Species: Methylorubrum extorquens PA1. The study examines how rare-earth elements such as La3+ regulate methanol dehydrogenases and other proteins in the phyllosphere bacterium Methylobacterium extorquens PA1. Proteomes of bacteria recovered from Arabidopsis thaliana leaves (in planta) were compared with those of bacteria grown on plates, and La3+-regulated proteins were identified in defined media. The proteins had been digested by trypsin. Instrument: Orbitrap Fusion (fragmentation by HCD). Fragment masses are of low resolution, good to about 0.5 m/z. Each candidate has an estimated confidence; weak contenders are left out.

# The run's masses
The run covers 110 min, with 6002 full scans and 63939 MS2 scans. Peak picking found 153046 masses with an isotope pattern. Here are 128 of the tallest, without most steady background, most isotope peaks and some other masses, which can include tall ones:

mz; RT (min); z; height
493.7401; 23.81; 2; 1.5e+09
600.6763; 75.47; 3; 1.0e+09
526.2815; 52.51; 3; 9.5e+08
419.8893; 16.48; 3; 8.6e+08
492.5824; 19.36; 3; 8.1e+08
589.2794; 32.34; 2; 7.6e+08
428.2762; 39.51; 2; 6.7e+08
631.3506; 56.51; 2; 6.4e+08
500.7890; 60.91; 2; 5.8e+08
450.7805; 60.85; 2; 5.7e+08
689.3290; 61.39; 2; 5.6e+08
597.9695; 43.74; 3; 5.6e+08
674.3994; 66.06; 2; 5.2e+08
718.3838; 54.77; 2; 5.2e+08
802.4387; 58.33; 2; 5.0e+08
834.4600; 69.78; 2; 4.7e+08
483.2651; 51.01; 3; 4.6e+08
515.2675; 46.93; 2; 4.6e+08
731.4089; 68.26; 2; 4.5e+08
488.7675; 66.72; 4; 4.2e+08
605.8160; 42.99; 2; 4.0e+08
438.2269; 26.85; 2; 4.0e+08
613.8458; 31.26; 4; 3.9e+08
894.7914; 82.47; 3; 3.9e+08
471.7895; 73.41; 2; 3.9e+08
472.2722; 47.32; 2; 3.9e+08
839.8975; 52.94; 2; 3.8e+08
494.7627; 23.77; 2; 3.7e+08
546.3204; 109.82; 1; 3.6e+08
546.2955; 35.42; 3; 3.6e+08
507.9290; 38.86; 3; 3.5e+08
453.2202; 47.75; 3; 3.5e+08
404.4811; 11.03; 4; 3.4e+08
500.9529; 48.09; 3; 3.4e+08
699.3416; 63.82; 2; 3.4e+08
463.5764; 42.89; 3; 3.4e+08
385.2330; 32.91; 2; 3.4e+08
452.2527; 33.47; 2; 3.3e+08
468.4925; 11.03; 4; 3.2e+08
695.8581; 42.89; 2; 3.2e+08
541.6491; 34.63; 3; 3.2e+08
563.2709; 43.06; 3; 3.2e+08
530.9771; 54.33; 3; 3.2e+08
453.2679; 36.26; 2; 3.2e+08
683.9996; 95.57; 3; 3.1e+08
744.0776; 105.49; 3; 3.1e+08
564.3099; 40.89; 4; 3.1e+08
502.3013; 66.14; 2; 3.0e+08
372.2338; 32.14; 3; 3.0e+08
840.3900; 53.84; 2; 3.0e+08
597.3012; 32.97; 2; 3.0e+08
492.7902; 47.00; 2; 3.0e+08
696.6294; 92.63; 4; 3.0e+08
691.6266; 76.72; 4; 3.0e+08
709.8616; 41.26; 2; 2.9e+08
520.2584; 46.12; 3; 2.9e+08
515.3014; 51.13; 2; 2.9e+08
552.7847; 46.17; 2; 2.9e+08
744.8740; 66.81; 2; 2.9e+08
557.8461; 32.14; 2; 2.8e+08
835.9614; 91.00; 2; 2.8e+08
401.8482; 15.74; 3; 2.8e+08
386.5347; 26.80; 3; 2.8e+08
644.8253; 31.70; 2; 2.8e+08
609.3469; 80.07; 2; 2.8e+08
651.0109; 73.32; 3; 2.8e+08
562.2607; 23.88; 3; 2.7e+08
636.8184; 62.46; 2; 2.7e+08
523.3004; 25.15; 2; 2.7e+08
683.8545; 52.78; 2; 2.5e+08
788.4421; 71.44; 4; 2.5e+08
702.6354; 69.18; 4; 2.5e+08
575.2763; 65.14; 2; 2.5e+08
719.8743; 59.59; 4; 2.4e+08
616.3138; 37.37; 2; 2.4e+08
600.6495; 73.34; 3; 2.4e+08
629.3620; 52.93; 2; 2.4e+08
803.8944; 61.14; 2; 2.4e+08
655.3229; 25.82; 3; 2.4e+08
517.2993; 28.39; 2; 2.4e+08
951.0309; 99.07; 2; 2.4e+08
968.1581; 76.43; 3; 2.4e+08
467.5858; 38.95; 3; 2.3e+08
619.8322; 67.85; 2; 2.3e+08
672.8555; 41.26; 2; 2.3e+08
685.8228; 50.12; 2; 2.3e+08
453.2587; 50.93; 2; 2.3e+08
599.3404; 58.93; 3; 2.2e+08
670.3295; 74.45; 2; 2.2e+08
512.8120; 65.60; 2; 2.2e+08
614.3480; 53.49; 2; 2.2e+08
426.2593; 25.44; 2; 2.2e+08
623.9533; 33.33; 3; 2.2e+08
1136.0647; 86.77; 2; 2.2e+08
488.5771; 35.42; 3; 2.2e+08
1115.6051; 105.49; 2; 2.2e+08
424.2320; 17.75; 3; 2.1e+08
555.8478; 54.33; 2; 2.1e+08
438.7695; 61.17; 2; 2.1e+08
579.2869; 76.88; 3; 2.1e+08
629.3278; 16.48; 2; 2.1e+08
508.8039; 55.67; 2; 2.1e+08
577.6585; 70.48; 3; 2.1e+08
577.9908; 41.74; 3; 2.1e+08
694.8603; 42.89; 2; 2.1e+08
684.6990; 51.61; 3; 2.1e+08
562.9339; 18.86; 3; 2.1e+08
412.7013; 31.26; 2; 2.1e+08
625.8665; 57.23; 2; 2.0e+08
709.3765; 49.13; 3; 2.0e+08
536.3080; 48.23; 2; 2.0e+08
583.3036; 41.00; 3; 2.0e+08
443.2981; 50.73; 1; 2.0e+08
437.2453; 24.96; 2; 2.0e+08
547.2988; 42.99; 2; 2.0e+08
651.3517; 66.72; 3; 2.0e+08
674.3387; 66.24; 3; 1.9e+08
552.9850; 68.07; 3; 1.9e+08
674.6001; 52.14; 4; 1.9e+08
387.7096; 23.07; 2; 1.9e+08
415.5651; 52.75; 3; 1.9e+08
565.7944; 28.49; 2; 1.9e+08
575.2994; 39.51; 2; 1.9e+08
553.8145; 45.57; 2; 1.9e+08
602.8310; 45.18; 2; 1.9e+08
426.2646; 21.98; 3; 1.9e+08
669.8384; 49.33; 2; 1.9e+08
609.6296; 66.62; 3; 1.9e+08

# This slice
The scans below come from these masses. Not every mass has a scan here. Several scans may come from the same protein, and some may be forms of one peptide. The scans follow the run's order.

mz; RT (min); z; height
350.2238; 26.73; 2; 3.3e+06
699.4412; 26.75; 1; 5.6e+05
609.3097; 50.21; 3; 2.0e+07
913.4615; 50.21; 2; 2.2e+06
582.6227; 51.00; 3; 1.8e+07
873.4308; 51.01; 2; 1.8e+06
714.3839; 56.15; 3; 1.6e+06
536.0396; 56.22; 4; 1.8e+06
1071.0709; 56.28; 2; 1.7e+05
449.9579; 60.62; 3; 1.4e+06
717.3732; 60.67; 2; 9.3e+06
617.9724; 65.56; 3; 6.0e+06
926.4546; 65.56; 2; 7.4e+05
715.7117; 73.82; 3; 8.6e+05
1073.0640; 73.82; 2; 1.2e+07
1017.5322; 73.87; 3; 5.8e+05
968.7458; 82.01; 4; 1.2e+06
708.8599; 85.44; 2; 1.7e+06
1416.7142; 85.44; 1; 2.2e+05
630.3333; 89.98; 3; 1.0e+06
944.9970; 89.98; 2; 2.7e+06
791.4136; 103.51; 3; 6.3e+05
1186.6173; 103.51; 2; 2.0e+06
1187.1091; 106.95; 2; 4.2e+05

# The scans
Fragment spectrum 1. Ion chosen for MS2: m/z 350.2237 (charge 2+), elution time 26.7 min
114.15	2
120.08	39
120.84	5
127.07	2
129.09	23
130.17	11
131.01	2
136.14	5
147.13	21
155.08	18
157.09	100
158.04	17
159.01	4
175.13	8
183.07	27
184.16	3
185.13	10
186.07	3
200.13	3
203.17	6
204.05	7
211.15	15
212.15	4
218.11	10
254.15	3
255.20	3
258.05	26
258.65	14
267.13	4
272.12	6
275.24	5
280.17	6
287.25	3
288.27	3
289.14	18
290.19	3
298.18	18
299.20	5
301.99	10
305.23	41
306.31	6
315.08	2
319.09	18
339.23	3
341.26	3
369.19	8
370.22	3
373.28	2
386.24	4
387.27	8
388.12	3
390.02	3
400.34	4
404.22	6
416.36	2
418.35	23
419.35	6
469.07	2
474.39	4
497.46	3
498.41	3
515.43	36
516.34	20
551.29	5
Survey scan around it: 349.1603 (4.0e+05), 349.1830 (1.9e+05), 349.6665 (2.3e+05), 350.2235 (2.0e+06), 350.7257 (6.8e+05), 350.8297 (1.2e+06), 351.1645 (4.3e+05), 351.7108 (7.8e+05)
Match: AIPLSAK, strong
Assigned peaks: 129.09 is y_1-H2O; 147.13 is y_1; 157.09 is a_2; 185.13 is b_2; 200.13 is y_2-H2O; 218.11 is y_2; 305.23 is y_3; 418.35 is y_4; 419.35 is y_4 M+1; 515.43 is y_5

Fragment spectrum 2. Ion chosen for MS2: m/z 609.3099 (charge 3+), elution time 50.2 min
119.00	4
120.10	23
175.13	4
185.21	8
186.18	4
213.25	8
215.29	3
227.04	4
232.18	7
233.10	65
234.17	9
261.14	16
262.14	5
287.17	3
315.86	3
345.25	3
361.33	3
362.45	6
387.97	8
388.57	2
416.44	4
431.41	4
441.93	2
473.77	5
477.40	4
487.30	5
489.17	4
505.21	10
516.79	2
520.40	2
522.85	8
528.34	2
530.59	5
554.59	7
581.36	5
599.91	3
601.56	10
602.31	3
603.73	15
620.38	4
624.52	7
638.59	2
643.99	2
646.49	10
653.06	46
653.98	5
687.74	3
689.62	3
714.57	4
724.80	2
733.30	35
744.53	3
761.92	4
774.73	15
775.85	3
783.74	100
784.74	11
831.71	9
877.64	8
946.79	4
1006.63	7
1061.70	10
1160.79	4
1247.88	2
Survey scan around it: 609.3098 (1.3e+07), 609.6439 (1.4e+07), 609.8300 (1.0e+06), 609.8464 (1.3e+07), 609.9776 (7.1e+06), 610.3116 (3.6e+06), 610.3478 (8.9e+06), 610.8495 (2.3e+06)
Match: FITC[Carbamidomethyl]GSVDDGKSTLIGR, very strong
Assigned peaks: 120.10 is imm(F); 175.13 is y_1; 215.29 is y_2-NH3; 232.18 is y_2; 233.10 is a_2; 261.14 is b_2; 345.25 is y_3; 362.45 is b_3; 387.97 is y_11+++ or y_7++; 416.44 is y_8++; 603.73 is precursor-H2O+++; 624.52 is y_12++; 646.49 is y_6; 653.06 is y_13++; 733.30 is y_14++; 774.73 is y_7; 775.85 is y_7 M+1; 783.74 is y_15++; 831.71 is y_8; 946.79 is y_9; 1061.70 is y_10; 1160.79 is y_11; 1247.88 is y_12

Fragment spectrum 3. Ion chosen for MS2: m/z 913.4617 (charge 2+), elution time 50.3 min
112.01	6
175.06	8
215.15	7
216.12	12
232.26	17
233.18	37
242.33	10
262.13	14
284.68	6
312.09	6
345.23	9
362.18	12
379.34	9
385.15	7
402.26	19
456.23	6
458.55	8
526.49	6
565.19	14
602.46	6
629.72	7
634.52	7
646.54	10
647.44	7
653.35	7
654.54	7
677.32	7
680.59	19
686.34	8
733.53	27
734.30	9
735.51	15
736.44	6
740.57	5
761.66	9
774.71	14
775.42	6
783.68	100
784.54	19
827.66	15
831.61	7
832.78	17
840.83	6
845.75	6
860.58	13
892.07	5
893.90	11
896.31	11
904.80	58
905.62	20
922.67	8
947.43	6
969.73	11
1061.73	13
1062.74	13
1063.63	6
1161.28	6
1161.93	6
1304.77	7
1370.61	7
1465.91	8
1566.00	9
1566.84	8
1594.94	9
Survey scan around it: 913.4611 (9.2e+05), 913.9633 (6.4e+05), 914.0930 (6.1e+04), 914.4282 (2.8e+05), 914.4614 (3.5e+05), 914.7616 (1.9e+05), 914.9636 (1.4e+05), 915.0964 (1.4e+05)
Same neutral mass as scan 2, in a different charge state and at about the same time. Shared peaks include scan 2's y_2, y_3, y_6, y_7, y_8, y_10 and y_15++.
Match: FITC[Carbamidomethyl]GSVDDGKSTLIGR, very strong
Assigned peaks: 215.15 is y_2-NH3; 232.26 is y_2; 233.18 is a_2; 345.23 is y_3; 458.55 is y_4; 634.52 is b_12++; 646.54 is y_6; 774.71 is y_7; 783.68 is y_15++; 831.61 is y_8; 904.80 is precursor-H2O++; 1061.73 is y_10; 1304.77 is y_13; 1566.00 is y_15; 1566.84 is y_15 M+1; 1594.94 is b_15

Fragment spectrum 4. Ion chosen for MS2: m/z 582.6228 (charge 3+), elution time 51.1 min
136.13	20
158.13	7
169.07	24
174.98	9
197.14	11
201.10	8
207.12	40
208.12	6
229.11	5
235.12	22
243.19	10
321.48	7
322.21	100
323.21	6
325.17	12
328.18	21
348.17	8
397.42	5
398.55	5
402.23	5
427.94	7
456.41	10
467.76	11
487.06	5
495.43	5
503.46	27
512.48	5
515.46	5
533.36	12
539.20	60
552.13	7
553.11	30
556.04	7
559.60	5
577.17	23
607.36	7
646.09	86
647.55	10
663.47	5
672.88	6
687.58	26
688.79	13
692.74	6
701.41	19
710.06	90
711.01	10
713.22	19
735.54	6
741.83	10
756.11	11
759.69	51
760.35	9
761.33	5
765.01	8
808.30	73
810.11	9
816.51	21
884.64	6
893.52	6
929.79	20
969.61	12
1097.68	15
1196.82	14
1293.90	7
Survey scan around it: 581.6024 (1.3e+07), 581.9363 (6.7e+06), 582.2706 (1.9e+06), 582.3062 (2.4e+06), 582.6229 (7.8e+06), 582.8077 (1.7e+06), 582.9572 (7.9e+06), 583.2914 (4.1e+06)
Match: MPVQWVNRPNSDFR, very strong
Assigned peaks: 158.13 is y_1-NH3; 174.98 is y_1; 201.10 is a_2; 229.11 is b_2; 322.21 is y_2; 328.18 is b_3; 456.41 is b_4; 503.46 is y_8++; 539.20 is y_13+++; 553.11 is y_9++; 646.09 is y_10++; 710.06 is y_11++; 713.22 is b_12++; 735.54 is y_6; 759.69 is y_12++; 808.30 is y_13++

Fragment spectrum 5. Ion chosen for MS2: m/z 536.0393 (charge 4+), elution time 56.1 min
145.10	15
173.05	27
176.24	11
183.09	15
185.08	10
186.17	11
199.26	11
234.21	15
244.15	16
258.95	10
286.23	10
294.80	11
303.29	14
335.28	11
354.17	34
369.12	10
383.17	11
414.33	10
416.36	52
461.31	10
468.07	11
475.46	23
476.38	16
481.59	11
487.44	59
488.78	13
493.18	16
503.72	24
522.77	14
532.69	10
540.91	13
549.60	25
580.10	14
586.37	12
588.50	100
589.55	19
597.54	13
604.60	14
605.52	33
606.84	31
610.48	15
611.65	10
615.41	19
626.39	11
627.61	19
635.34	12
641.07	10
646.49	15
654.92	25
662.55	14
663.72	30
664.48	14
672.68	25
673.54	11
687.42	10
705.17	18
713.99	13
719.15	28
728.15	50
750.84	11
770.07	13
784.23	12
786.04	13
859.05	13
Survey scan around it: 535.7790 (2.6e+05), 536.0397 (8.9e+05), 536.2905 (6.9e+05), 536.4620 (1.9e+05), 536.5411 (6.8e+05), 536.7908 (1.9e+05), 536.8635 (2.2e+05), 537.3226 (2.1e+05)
Match: LLHDTKQIFDDQVTALQR, very strong
Assigned peaks: 199.26 is a_2; 303.29 is y_2; 416.36 is y_3; 475.46 is b_8++; 487.44 is y_4; 588.50 is y_5; 589.55 is y_5 M+1; 687.42 is y_6; 728.15 is b_12++

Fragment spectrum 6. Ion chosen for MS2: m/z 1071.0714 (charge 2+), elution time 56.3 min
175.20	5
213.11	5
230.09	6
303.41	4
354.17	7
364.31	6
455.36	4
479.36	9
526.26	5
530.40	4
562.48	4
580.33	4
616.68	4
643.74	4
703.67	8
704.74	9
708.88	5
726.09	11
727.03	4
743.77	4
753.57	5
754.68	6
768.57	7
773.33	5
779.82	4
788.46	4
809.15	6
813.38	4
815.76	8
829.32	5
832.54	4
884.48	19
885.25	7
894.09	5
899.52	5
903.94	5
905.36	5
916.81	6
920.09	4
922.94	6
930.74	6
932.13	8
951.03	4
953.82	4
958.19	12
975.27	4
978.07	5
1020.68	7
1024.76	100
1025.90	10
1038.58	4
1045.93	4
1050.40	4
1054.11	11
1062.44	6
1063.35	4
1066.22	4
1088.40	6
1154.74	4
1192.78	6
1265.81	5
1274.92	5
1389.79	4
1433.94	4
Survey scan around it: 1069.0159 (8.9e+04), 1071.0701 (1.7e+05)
Match: LLHDTKQIFDDQVTALQR, very strong
Assigned peaks: 175.20 is y_1; 303.41 is y_2; 364.31 is b_3; 479.36 is b_4; 562.48 is b_5-H2O; 580.33 is b_5; 815.76 is y_7; 930.74 is y_8; 958.19 is y_16++; 1192.78 is y_10; 1433.94 is y_12

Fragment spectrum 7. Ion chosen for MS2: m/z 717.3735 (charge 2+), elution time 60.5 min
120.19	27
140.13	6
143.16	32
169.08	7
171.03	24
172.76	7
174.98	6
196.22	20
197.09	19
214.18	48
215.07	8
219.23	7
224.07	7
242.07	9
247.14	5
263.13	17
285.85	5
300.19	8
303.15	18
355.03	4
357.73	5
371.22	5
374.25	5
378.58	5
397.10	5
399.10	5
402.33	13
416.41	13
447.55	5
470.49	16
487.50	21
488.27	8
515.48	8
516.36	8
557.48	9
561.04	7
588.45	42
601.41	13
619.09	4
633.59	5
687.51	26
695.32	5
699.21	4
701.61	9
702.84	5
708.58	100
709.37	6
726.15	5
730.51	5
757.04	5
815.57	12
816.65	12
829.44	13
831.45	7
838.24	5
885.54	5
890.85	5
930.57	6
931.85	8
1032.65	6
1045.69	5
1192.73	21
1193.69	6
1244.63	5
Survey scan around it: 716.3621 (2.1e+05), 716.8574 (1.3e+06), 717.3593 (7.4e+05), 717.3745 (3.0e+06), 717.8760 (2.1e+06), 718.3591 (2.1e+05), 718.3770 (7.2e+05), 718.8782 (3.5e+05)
Compared with scan 5, the neutral mass is about 707.40 Da lighter. Shared peaks include that scan's y_2, y_3, y_4, y_5 and y_6.
Match: QIFDDQVTALQR, very strong
Assigned peaks: 120.19 is imm(F); 214.18 is a_2; 242.07 is b_2; 303.15 is y_2; 371.22 is b_3-H2O; 416.41 is y_3; 487.50 is y_4; 588.45 is y_5; 601.41 is b_5-H2O; 687.51 is y_6; 708.58 is precursor-H2O++; 730.51 is b_6-NH3; 815.57 is y_7; 829.44 is b_7-NH3; 1045.69 is y_9; 1192.73 is y_10; 1193.69 is y_10 M+1

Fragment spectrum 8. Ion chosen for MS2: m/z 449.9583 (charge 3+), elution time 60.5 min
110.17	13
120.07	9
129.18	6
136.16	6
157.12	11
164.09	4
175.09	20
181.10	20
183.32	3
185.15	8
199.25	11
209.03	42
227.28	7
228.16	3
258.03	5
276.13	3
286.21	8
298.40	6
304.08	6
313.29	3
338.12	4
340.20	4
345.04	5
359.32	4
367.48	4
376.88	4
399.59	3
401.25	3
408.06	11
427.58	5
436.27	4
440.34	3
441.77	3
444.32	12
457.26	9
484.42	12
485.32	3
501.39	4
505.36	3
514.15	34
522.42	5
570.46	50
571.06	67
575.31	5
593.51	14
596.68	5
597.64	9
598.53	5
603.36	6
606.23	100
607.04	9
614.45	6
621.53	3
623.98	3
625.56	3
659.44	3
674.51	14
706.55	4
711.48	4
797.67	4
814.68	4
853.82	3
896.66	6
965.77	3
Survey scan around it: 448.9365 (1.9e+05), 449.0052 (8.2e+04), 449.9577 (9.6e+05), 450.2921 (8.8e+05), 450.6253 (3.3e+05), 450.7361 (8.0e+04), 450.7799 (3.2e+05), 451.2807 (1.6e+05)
Match: HALLVSLLGIRR, very strong
Assigned peaks: 110.17 is imm(H); 157.12 is y_1-H2O; 175.09 is y_1; 181.10 is a_2; 209.03 is b_2; 408.06 is y_7++; 444.32 is y_3; 457.26 is y_8++; 484.42 is y_4-NH3; 485.32 is y_4-NH3 M+1; 501.39 is y_4; 514.15 is y_9++; 570.46 is y_10++; 603.36 is b_6-H2O; 606.23 is y_11++; 614.45 is y_5; 621.53 is b_6; 814.68 is y_7

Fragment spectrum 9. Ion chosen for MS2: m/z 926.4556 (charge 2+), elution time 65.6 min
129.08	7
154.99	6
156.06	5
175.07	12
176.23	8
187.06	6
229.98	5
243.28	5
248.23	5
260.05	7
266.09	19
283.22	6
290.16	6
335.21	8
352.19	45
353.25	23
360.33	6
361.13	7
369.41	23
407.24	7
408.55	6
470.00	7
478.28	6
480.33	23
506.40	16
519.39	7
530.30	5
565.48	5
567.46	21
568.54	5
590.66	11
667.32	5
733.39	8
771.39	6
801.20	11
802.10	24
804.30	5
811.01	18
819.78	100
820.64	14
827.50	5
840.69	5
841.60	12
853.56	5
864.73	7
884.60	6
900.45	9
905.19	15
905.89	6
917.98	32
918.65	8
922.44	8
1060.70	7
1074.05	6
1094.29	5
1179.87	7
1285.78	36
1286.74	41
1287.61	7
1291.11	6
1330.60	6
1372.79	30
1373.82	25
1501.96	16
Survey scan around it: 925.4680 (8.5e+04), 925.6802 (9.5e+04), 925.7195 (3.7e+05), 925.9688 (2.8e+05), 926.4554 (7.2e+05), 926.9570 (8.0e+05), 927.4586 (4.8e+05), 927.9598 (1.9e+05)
Match: TIHQSPEAFGYDAFLR, very strong
Assigned peaks: 175.07 is y_1; 352.19 is b_3; 480.33 is b_4; 506.40 is y_4; 530.30 is y_9++; 567.46 is b_5; 568.54 is b_5 M+1; 819.78 is y_14++; 841.60 is y_7; 864.73 is b_8; 1285.78 is y_11; 1372.79 is y_12; 1373.82 is y_12 M+1

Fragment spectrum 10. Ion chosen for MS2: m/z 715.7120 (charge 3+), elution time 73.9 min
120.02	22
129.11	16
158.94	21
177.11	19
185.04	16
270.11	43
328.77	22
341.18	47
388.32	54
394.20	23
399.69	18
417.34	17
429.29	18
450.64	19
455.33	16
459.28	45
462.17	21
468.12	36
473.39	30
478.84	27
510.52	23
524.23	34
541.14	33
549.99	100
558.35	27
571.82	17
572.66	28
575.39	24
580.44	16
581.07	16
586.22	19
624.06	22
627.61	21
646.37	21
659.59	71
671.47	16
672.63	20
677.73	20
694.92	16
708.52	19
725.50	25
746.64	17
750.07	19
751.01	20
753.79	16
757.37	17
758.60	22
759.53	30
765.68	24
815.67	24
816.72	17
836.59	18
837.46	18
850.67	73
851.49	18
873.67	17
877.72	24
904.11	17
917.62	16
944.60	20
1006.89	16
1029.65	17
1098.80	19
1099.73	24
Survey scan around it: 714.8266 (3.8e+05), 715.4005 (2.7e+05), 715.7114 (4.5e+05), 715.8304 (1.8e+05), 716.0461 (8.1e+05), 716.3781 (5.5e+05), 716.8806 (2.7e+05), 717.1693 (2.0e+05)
Match: GFSGLIASGSVAPGDAVTVAPSGK, strong
Assigned peaks: 120.02 is imm(F); 177.11 is a_2; 388.32 is y_4; 459.28 is y_5; 524.23 is b_12++; 549.99 is y_12++; 558.35 is y_6; 575.39 is b_6; 646.37 is b_7; 659.59 is y_7; 758.60 is y_8; 944.60 is y_10; 1029.65 is b_12-H2O; 1098.80 is y_12

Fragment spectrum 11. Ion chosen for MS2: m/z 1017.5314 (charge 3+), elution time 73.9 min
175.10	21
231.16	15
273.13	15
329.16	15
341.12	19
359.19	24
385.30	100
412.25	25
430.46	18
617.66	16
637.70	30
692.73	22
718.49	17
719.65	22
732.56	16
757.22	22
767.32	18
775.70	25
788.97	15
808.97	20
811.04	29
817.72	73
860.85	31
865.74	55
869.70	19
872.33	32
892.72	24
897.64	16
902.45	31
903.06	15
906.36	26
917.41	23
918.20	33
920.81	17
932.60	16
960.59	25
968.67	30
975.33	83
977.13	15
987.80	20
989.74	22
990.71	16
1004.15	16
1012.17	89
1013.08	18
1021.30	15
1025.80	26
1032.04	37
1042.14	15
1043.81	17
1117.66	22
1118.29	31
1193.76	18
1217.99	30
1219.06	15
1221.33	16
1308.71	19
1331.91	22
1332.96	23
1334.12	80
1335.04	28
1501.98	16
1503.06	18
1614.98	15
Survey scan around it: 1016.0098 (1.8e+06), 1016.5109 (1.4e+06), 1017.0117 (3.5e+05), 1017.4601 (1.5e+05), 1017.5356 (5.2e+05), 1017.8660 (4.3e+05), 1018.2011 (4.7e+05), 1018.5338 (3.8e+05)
Match: RIDPETGQAGPADKLAVNDIGDVTLTLDR, very strong
Assigned peaks: 175.10 is y_1; 385.30 is b_3 or b_7++; 617.66 is y_5; 718.49 is y_6; 775.70 is b_15++; 811.04 is b_16++; 817.72 is y_7; 860.85 is b_17++; 869.70 is a_8; 872.33 is y_16++; 897.64 is b_8; 920.81 is y_17-H2O++; 932.60 is y_8; 968.67 is b_9; 975.33 is b_19++; 989.74 is y_9; 990.71 is y_9 M+1; 1025.80 is b_10; 1042.14 is y_20++; 1117.66 is b_22++; 1193.76 is b_12; 1217.99 is b_24++ or y_11; 1308.71 is b_13; 1331.91 is y_12; 1332.96 is y_12 M+1; 1334.12 is y_26++; 1501.98 is y_14; 1503.06 is y_14 M+1; 1614.98 is y_15

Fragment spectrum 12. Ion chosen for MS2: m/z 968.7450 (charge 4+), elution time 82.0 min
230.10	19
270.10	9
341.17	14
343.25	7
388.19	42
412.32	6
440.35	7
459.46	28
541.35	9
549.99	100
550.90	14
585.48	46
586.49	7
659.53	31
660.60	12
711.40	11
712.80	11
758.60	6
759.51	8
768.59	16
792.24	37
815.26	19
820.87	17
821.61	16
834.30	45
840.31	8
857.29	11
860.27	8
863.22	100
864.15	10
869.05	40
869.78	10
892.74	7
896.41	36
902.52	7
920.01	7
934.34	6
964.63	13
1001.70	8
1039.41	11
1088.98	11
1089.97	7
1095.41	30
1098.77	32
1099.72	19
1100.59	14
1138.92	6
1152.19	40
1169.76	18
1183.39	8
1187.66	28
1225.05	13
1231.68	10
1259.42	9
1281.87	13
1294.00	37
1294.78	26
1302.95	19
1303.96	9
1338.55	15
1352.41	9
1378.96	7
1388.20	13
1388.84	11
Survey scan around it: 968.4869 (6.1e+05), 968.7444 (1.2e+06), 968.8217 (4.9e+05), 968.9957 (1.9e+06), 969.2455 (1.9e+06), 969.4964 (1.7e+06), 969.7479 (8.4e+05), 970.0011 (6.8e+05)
Against scan 10, this peptide measures about 1726.84 Da heavier. Recurring here: that scan's y_4, y_5, y_7, y_8, y_12 and y_12++.
Match: MPVQWVNRPNSDFRGFSGLIASGSVAPGDAVTVAPSGK, strong
Assigned peaks: 388.19 is y_4; 459.46 is y_5; 541.35 is y_6-NH3; 549.99 is y_12++; 585.48 is y_13++; 659.53 is y_7; 660.60 is y_7 M+1; 758.60 is y_8; 869.05 is b_24+++; 964.63 is precursor-H2O++++; 1001.70 is y_11; 1095.41 is b_19++; 1098.77 is y_12; 1099.72 is y_12 M+1; 1138.92 is b_33+++; 1169.76 is y_13; 1225.05 is y_26++; 1259.42 is b_23++; 1294.00 is b_24-H2O++; 1302.95 is b_24++; 1352.41 is b_25++; 1378.96 is b_26-H2O++

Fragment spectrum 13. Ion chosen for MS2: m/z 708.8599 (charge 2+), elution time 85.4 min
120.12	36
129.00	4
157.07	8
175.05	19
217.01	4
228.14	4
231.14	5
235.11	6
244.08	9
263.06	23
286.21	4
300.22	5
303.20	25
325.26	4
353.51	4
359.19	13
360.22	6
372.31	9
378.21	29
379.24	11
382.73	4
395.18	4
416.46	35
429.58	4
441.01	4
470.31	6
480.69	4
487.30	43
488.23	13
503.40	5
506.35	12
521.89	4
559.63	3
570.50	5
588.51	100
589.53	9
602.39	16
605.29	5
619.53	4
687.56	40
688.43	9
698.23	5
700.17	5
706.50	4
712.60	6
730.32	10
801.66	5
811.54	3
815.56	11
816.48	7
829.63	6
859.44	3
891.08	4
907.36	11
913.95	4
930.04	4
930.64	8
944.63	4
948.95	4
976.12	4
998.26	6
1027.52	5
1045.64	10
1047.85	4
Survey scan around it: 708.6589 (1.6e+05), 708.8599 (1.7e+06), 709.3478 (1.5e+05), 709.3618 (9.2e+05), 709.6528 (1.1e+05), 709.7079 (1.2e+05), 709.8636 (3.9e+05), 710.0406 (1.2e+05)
Relative to scan 7, the neutral mass is about 17.03 Da lighter. The peaks in common include that scan's y_2, y_3, y_5, y_6, y_7 and y_9.
Match: [Gln->pyro-Glu]-QIFDDQVTALQR, very strong
Assigned peaks: 120.12 is imm(F); 175.05 is y_1; 286.21 is y_2-NH3; 303.20 is y_2; 372.31 is b_3; 416.46 is y_3; 470.31 is b_4-NH3; 487.30 is b_4; 488.23 is b_4 M+1; 570.50 is y_5-H2O; 588.51 is y_5; 589.53 is y_5 M+1; 602.39 is b_5; 687.56 is y_6; 688.43 is y_6 M+1; 730.32 is b_6; 811.54 is b_7-H2O; 815.56 is y_7; 816.48 is y_7 M+1; 829.63 is b_7; 1045.64 is y_9

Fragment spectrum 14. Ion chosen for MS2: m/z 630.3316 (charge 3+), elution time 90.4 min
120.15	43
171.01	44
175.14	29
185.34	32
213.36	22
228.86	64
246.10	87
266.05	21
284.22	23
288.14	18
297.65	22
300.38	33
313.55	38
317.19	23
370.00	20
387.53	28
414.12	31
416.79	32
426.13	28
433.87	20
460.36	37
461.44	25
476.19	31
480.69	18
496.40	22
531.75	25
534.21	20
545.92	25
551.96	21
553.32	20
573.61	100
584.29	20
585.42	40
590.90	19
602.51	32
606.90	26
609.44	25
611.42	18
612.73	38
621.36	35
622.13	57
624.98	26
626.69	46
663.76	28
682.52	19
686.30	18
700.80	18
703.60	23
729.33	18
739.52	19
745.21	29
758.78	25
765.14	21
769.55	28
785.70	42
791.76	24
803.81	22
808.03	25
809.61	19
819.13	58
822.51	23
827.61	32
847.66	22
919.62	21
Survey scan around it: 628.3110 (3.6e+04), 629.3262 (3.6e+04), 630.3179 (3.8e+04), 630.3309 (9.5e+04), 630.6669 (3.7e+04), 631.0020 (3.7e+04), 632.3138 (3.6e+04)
Match: NMATGASTADLAVILVDAR, strong
Assigned peaks: 175.14 is y_1; 246.10 is y_2 or b_2; 317.19 is b_3; 460.36 is y_4; 573.61 is y_5; 602.51 is b_13++; 686.30 is y_6; 765.14 is b_16++; 785.70 is y_7; 822.51 is y_17++ or b_17++

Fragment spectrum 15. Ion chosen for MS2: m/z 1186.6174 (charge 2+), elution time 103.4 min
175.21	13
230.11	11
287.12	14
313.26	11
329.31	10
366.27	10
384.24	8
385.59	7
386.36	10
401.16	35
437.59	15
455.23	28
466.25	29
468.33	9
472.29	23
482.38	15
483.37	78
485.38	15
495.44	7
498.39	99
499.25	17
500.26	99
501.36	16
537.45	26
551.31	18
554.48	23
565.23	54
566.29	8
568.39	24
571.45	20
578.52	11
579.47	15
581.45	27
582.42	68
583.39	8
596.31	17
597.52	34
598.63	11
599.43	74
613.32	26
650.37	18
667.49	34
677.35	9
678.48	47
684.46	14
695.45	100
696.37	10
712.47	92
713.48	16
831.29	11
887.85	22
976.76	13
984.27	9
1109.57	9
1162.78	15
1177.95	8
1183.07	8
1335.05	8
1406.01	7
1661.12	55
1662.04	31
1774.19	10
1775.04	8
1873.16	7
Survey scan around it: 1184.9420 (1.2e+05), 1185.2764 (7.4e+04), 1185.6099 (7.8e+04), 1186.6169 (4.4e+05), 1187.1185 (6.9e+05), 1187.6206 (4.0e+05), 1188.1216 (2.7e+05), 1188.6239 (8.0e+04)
Match: NGDNVVLPGTAATWYTDVPLLR, very strong
Assigned peaks: 175.21 is y_1; 287.12 is b_3; 384.24 is b_4-NH3; 401.16 is b_4; 472.29 is a_5; 482.38 is b_5-H2O; 483.37 is b_5-NH3; 498.39 is y_4; 499.25 is y_4 M+1; 500.26 is b_5; 501.36 is b_5 M+1; 571.45 is a_6; 579.47 is y_5-H2O; 581.45 is b_6-H2O; 582.42 is b_6-NH3; 583.39 is b_6-NH3 M+1; 597.52 is y_5; 598.63 is y_5 M+1; 599.43 is b_6; 684.46 is a_7; 695.45 is b_7-NH3; 696.37 is b_7-NH3 M+1; 712.47 is y_6 or b_7; 831.29 is y_15++; 887.85 is y_16++; 976.76 is y_8; 1109.57 is b_12; 1162.78 is y_9; 1177.95 is precursor-H2O++; 1406.01 is y_12; 1661.12 is y_15; 1662.04 is y_15 M+1; 1774.19 is y_16; 1775.04 is y_16 M+1; 1873.16 is y_17

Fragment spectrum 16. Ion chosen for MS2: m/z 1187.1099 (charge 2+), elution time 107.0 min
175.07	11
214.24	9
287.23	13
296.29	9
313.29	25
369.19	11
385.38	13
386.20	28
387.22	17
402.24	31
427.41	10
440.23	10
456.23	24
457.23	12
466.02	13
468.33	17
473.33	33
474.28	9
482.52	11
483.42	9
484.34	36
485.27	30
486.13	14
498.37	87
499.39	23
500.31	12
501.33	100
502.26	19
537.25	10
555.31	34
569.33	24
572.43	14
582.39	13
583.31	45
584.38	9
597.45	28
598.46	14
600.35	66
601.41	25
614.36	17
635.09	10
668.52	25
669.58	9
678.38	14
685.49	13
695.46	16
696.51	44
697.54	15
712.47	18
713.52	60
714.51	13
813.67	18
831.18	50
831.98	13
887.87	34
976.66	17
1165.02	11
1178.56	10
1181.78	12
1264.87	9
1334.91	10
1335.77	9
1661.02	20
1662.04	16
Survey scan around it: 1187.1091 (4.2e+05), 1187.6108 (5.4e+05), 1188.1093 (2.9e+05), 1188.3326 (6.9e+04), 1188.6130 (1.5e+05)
Against scan 15, this peptide measures about 0.98 Da heavier. Recurring here: that scan's b_3, y_1, y_4, y_5, y_8, y_15, y_15++ and y_16++.
Match: NGDN[Deamidated]VVLPGTAATWYTDVPLLR, weak / N[Deamidated]GDNVVLPGTAATWYTDVPLLR, weak
Assigned peaks for the first candidate: 175.07 is y_1; 287.23 is b_3; 385.38 is b_4-NH3; 402.24 is b_4; 473.33 is a_5; 484.34 is b_5-NH3; 498.37 is y_4; 499.39 is y_4 M+1; 501.33 is b_5; 502.26 is b_5 M+1; 572.43 is a_6; 582.39 is b_6-H2O; 583.31 is b_6-NH3; 584.38 is b_6-NH3 M+1; 597.45 is y_5; 598.46 is y_5 M+1; 600.35 is b_6; 601.41 is b_6 M+1; 685.49 is a_7; 695.46 is b_7-H2O or y_6-NH3; 696.51 is b_7-NH3; 697.54 is b_7-NH3 M+1; 712.47 is y_6; 713.52 is b_7; 714.51 is b_7 M+1; 813.67 is y_7; 831.18 is y_15++; 887.87 is y_16++; 976.66 is y_8; 1178.56 is precursor-H2O++; 1334.91 is y_11; 1335.77 is y_11 M+1; 1661.02 is y_15; 1662.04 is y_15 M+1

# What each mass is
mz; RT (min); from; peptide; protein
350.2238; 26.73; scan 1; AIPLSAK; cysN
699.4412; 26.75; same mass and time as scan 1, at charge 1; AIPLSAK; cysN
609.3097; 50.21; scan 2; FITC[Carbamidomethyl]GSVDDGKSTLIGR; cysN
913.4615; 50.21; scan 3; FITC[Carbamidomethyl]GSVDDGKSTLIGR; cysN
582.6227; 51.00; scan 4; MPVQWVNRPNSDFR; cysN
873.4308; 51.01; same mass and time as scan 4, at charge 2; MPVQWVNRPNSDFR; cysN
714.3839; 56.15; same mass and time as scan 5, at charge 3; LLHDTKQIFDDQVTALQR; cysN
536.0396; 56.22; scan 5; LLHDTKQIFDDQVTALQR; cysN
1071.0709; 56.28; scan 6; LLHDTKQIFDDQVTALQR; cysN
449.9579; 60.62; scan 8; HALLVSLLGIRR; cysN
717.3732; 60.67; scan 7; QIFDDQVTALQR; cysN
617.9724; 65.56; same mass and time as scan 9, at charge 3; TIHQSPEAFGYDAFLR; cysN
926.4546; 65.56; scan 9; TIHQSPEAFGYDAFLR; cysN
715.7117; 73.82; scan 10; GFSGLIASGSVAPGDAVTVAPSGK; cysN
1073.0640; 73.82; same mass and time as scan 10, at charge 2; GFSGLIASGSVAPGDAVTVAPSGK; cysN
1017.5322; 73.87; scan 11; RIDPETGQAGPADKLAVNDIGDVTLTLDR; cysN
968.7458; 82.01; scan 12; MPVQWVNRPNSDFRGFSGLIASGSVAPGDAVTVAPSGK; cysN
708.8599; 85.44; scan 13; [Gln->pyro-Glu]-QIFDDQVTALQR; cysN
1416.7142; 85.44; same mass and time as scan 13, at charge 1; [Gln->pyro-Glu]-QIFDDQVTALQR; cysN
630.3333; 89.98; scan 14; NMATGASTADLAVILVDAR; cysN
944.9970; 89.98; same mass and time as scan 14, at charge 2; NMATGASTADLAVILVDAR; cysN
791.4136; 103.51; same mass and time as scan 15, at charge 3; NGDNVVLPGTAATWYTDVPLLR; cysN
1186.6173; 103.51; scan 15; NGDNVVLPGTAATWYTDVPLLR; cysN
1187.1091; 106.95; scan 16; NGDN[Deamidated]VVLPGTAATWYTDVPLLR (site uncertain); cysN

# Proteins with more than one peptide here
- Scans 1, 2, 3, 4, 5, 6, 7, 8, 9, 10, 11, 12, 13, 14, 15 and 16: 12 peptides of Sulfate adenylyltransferase subunit 1 (cysN, A9W4X1, Methylorubrum extorquens). These scans cover residues 2-17, 27-61, 120-138, 148-159, 198-226, 244-281 and 370-398 of its 469 residues.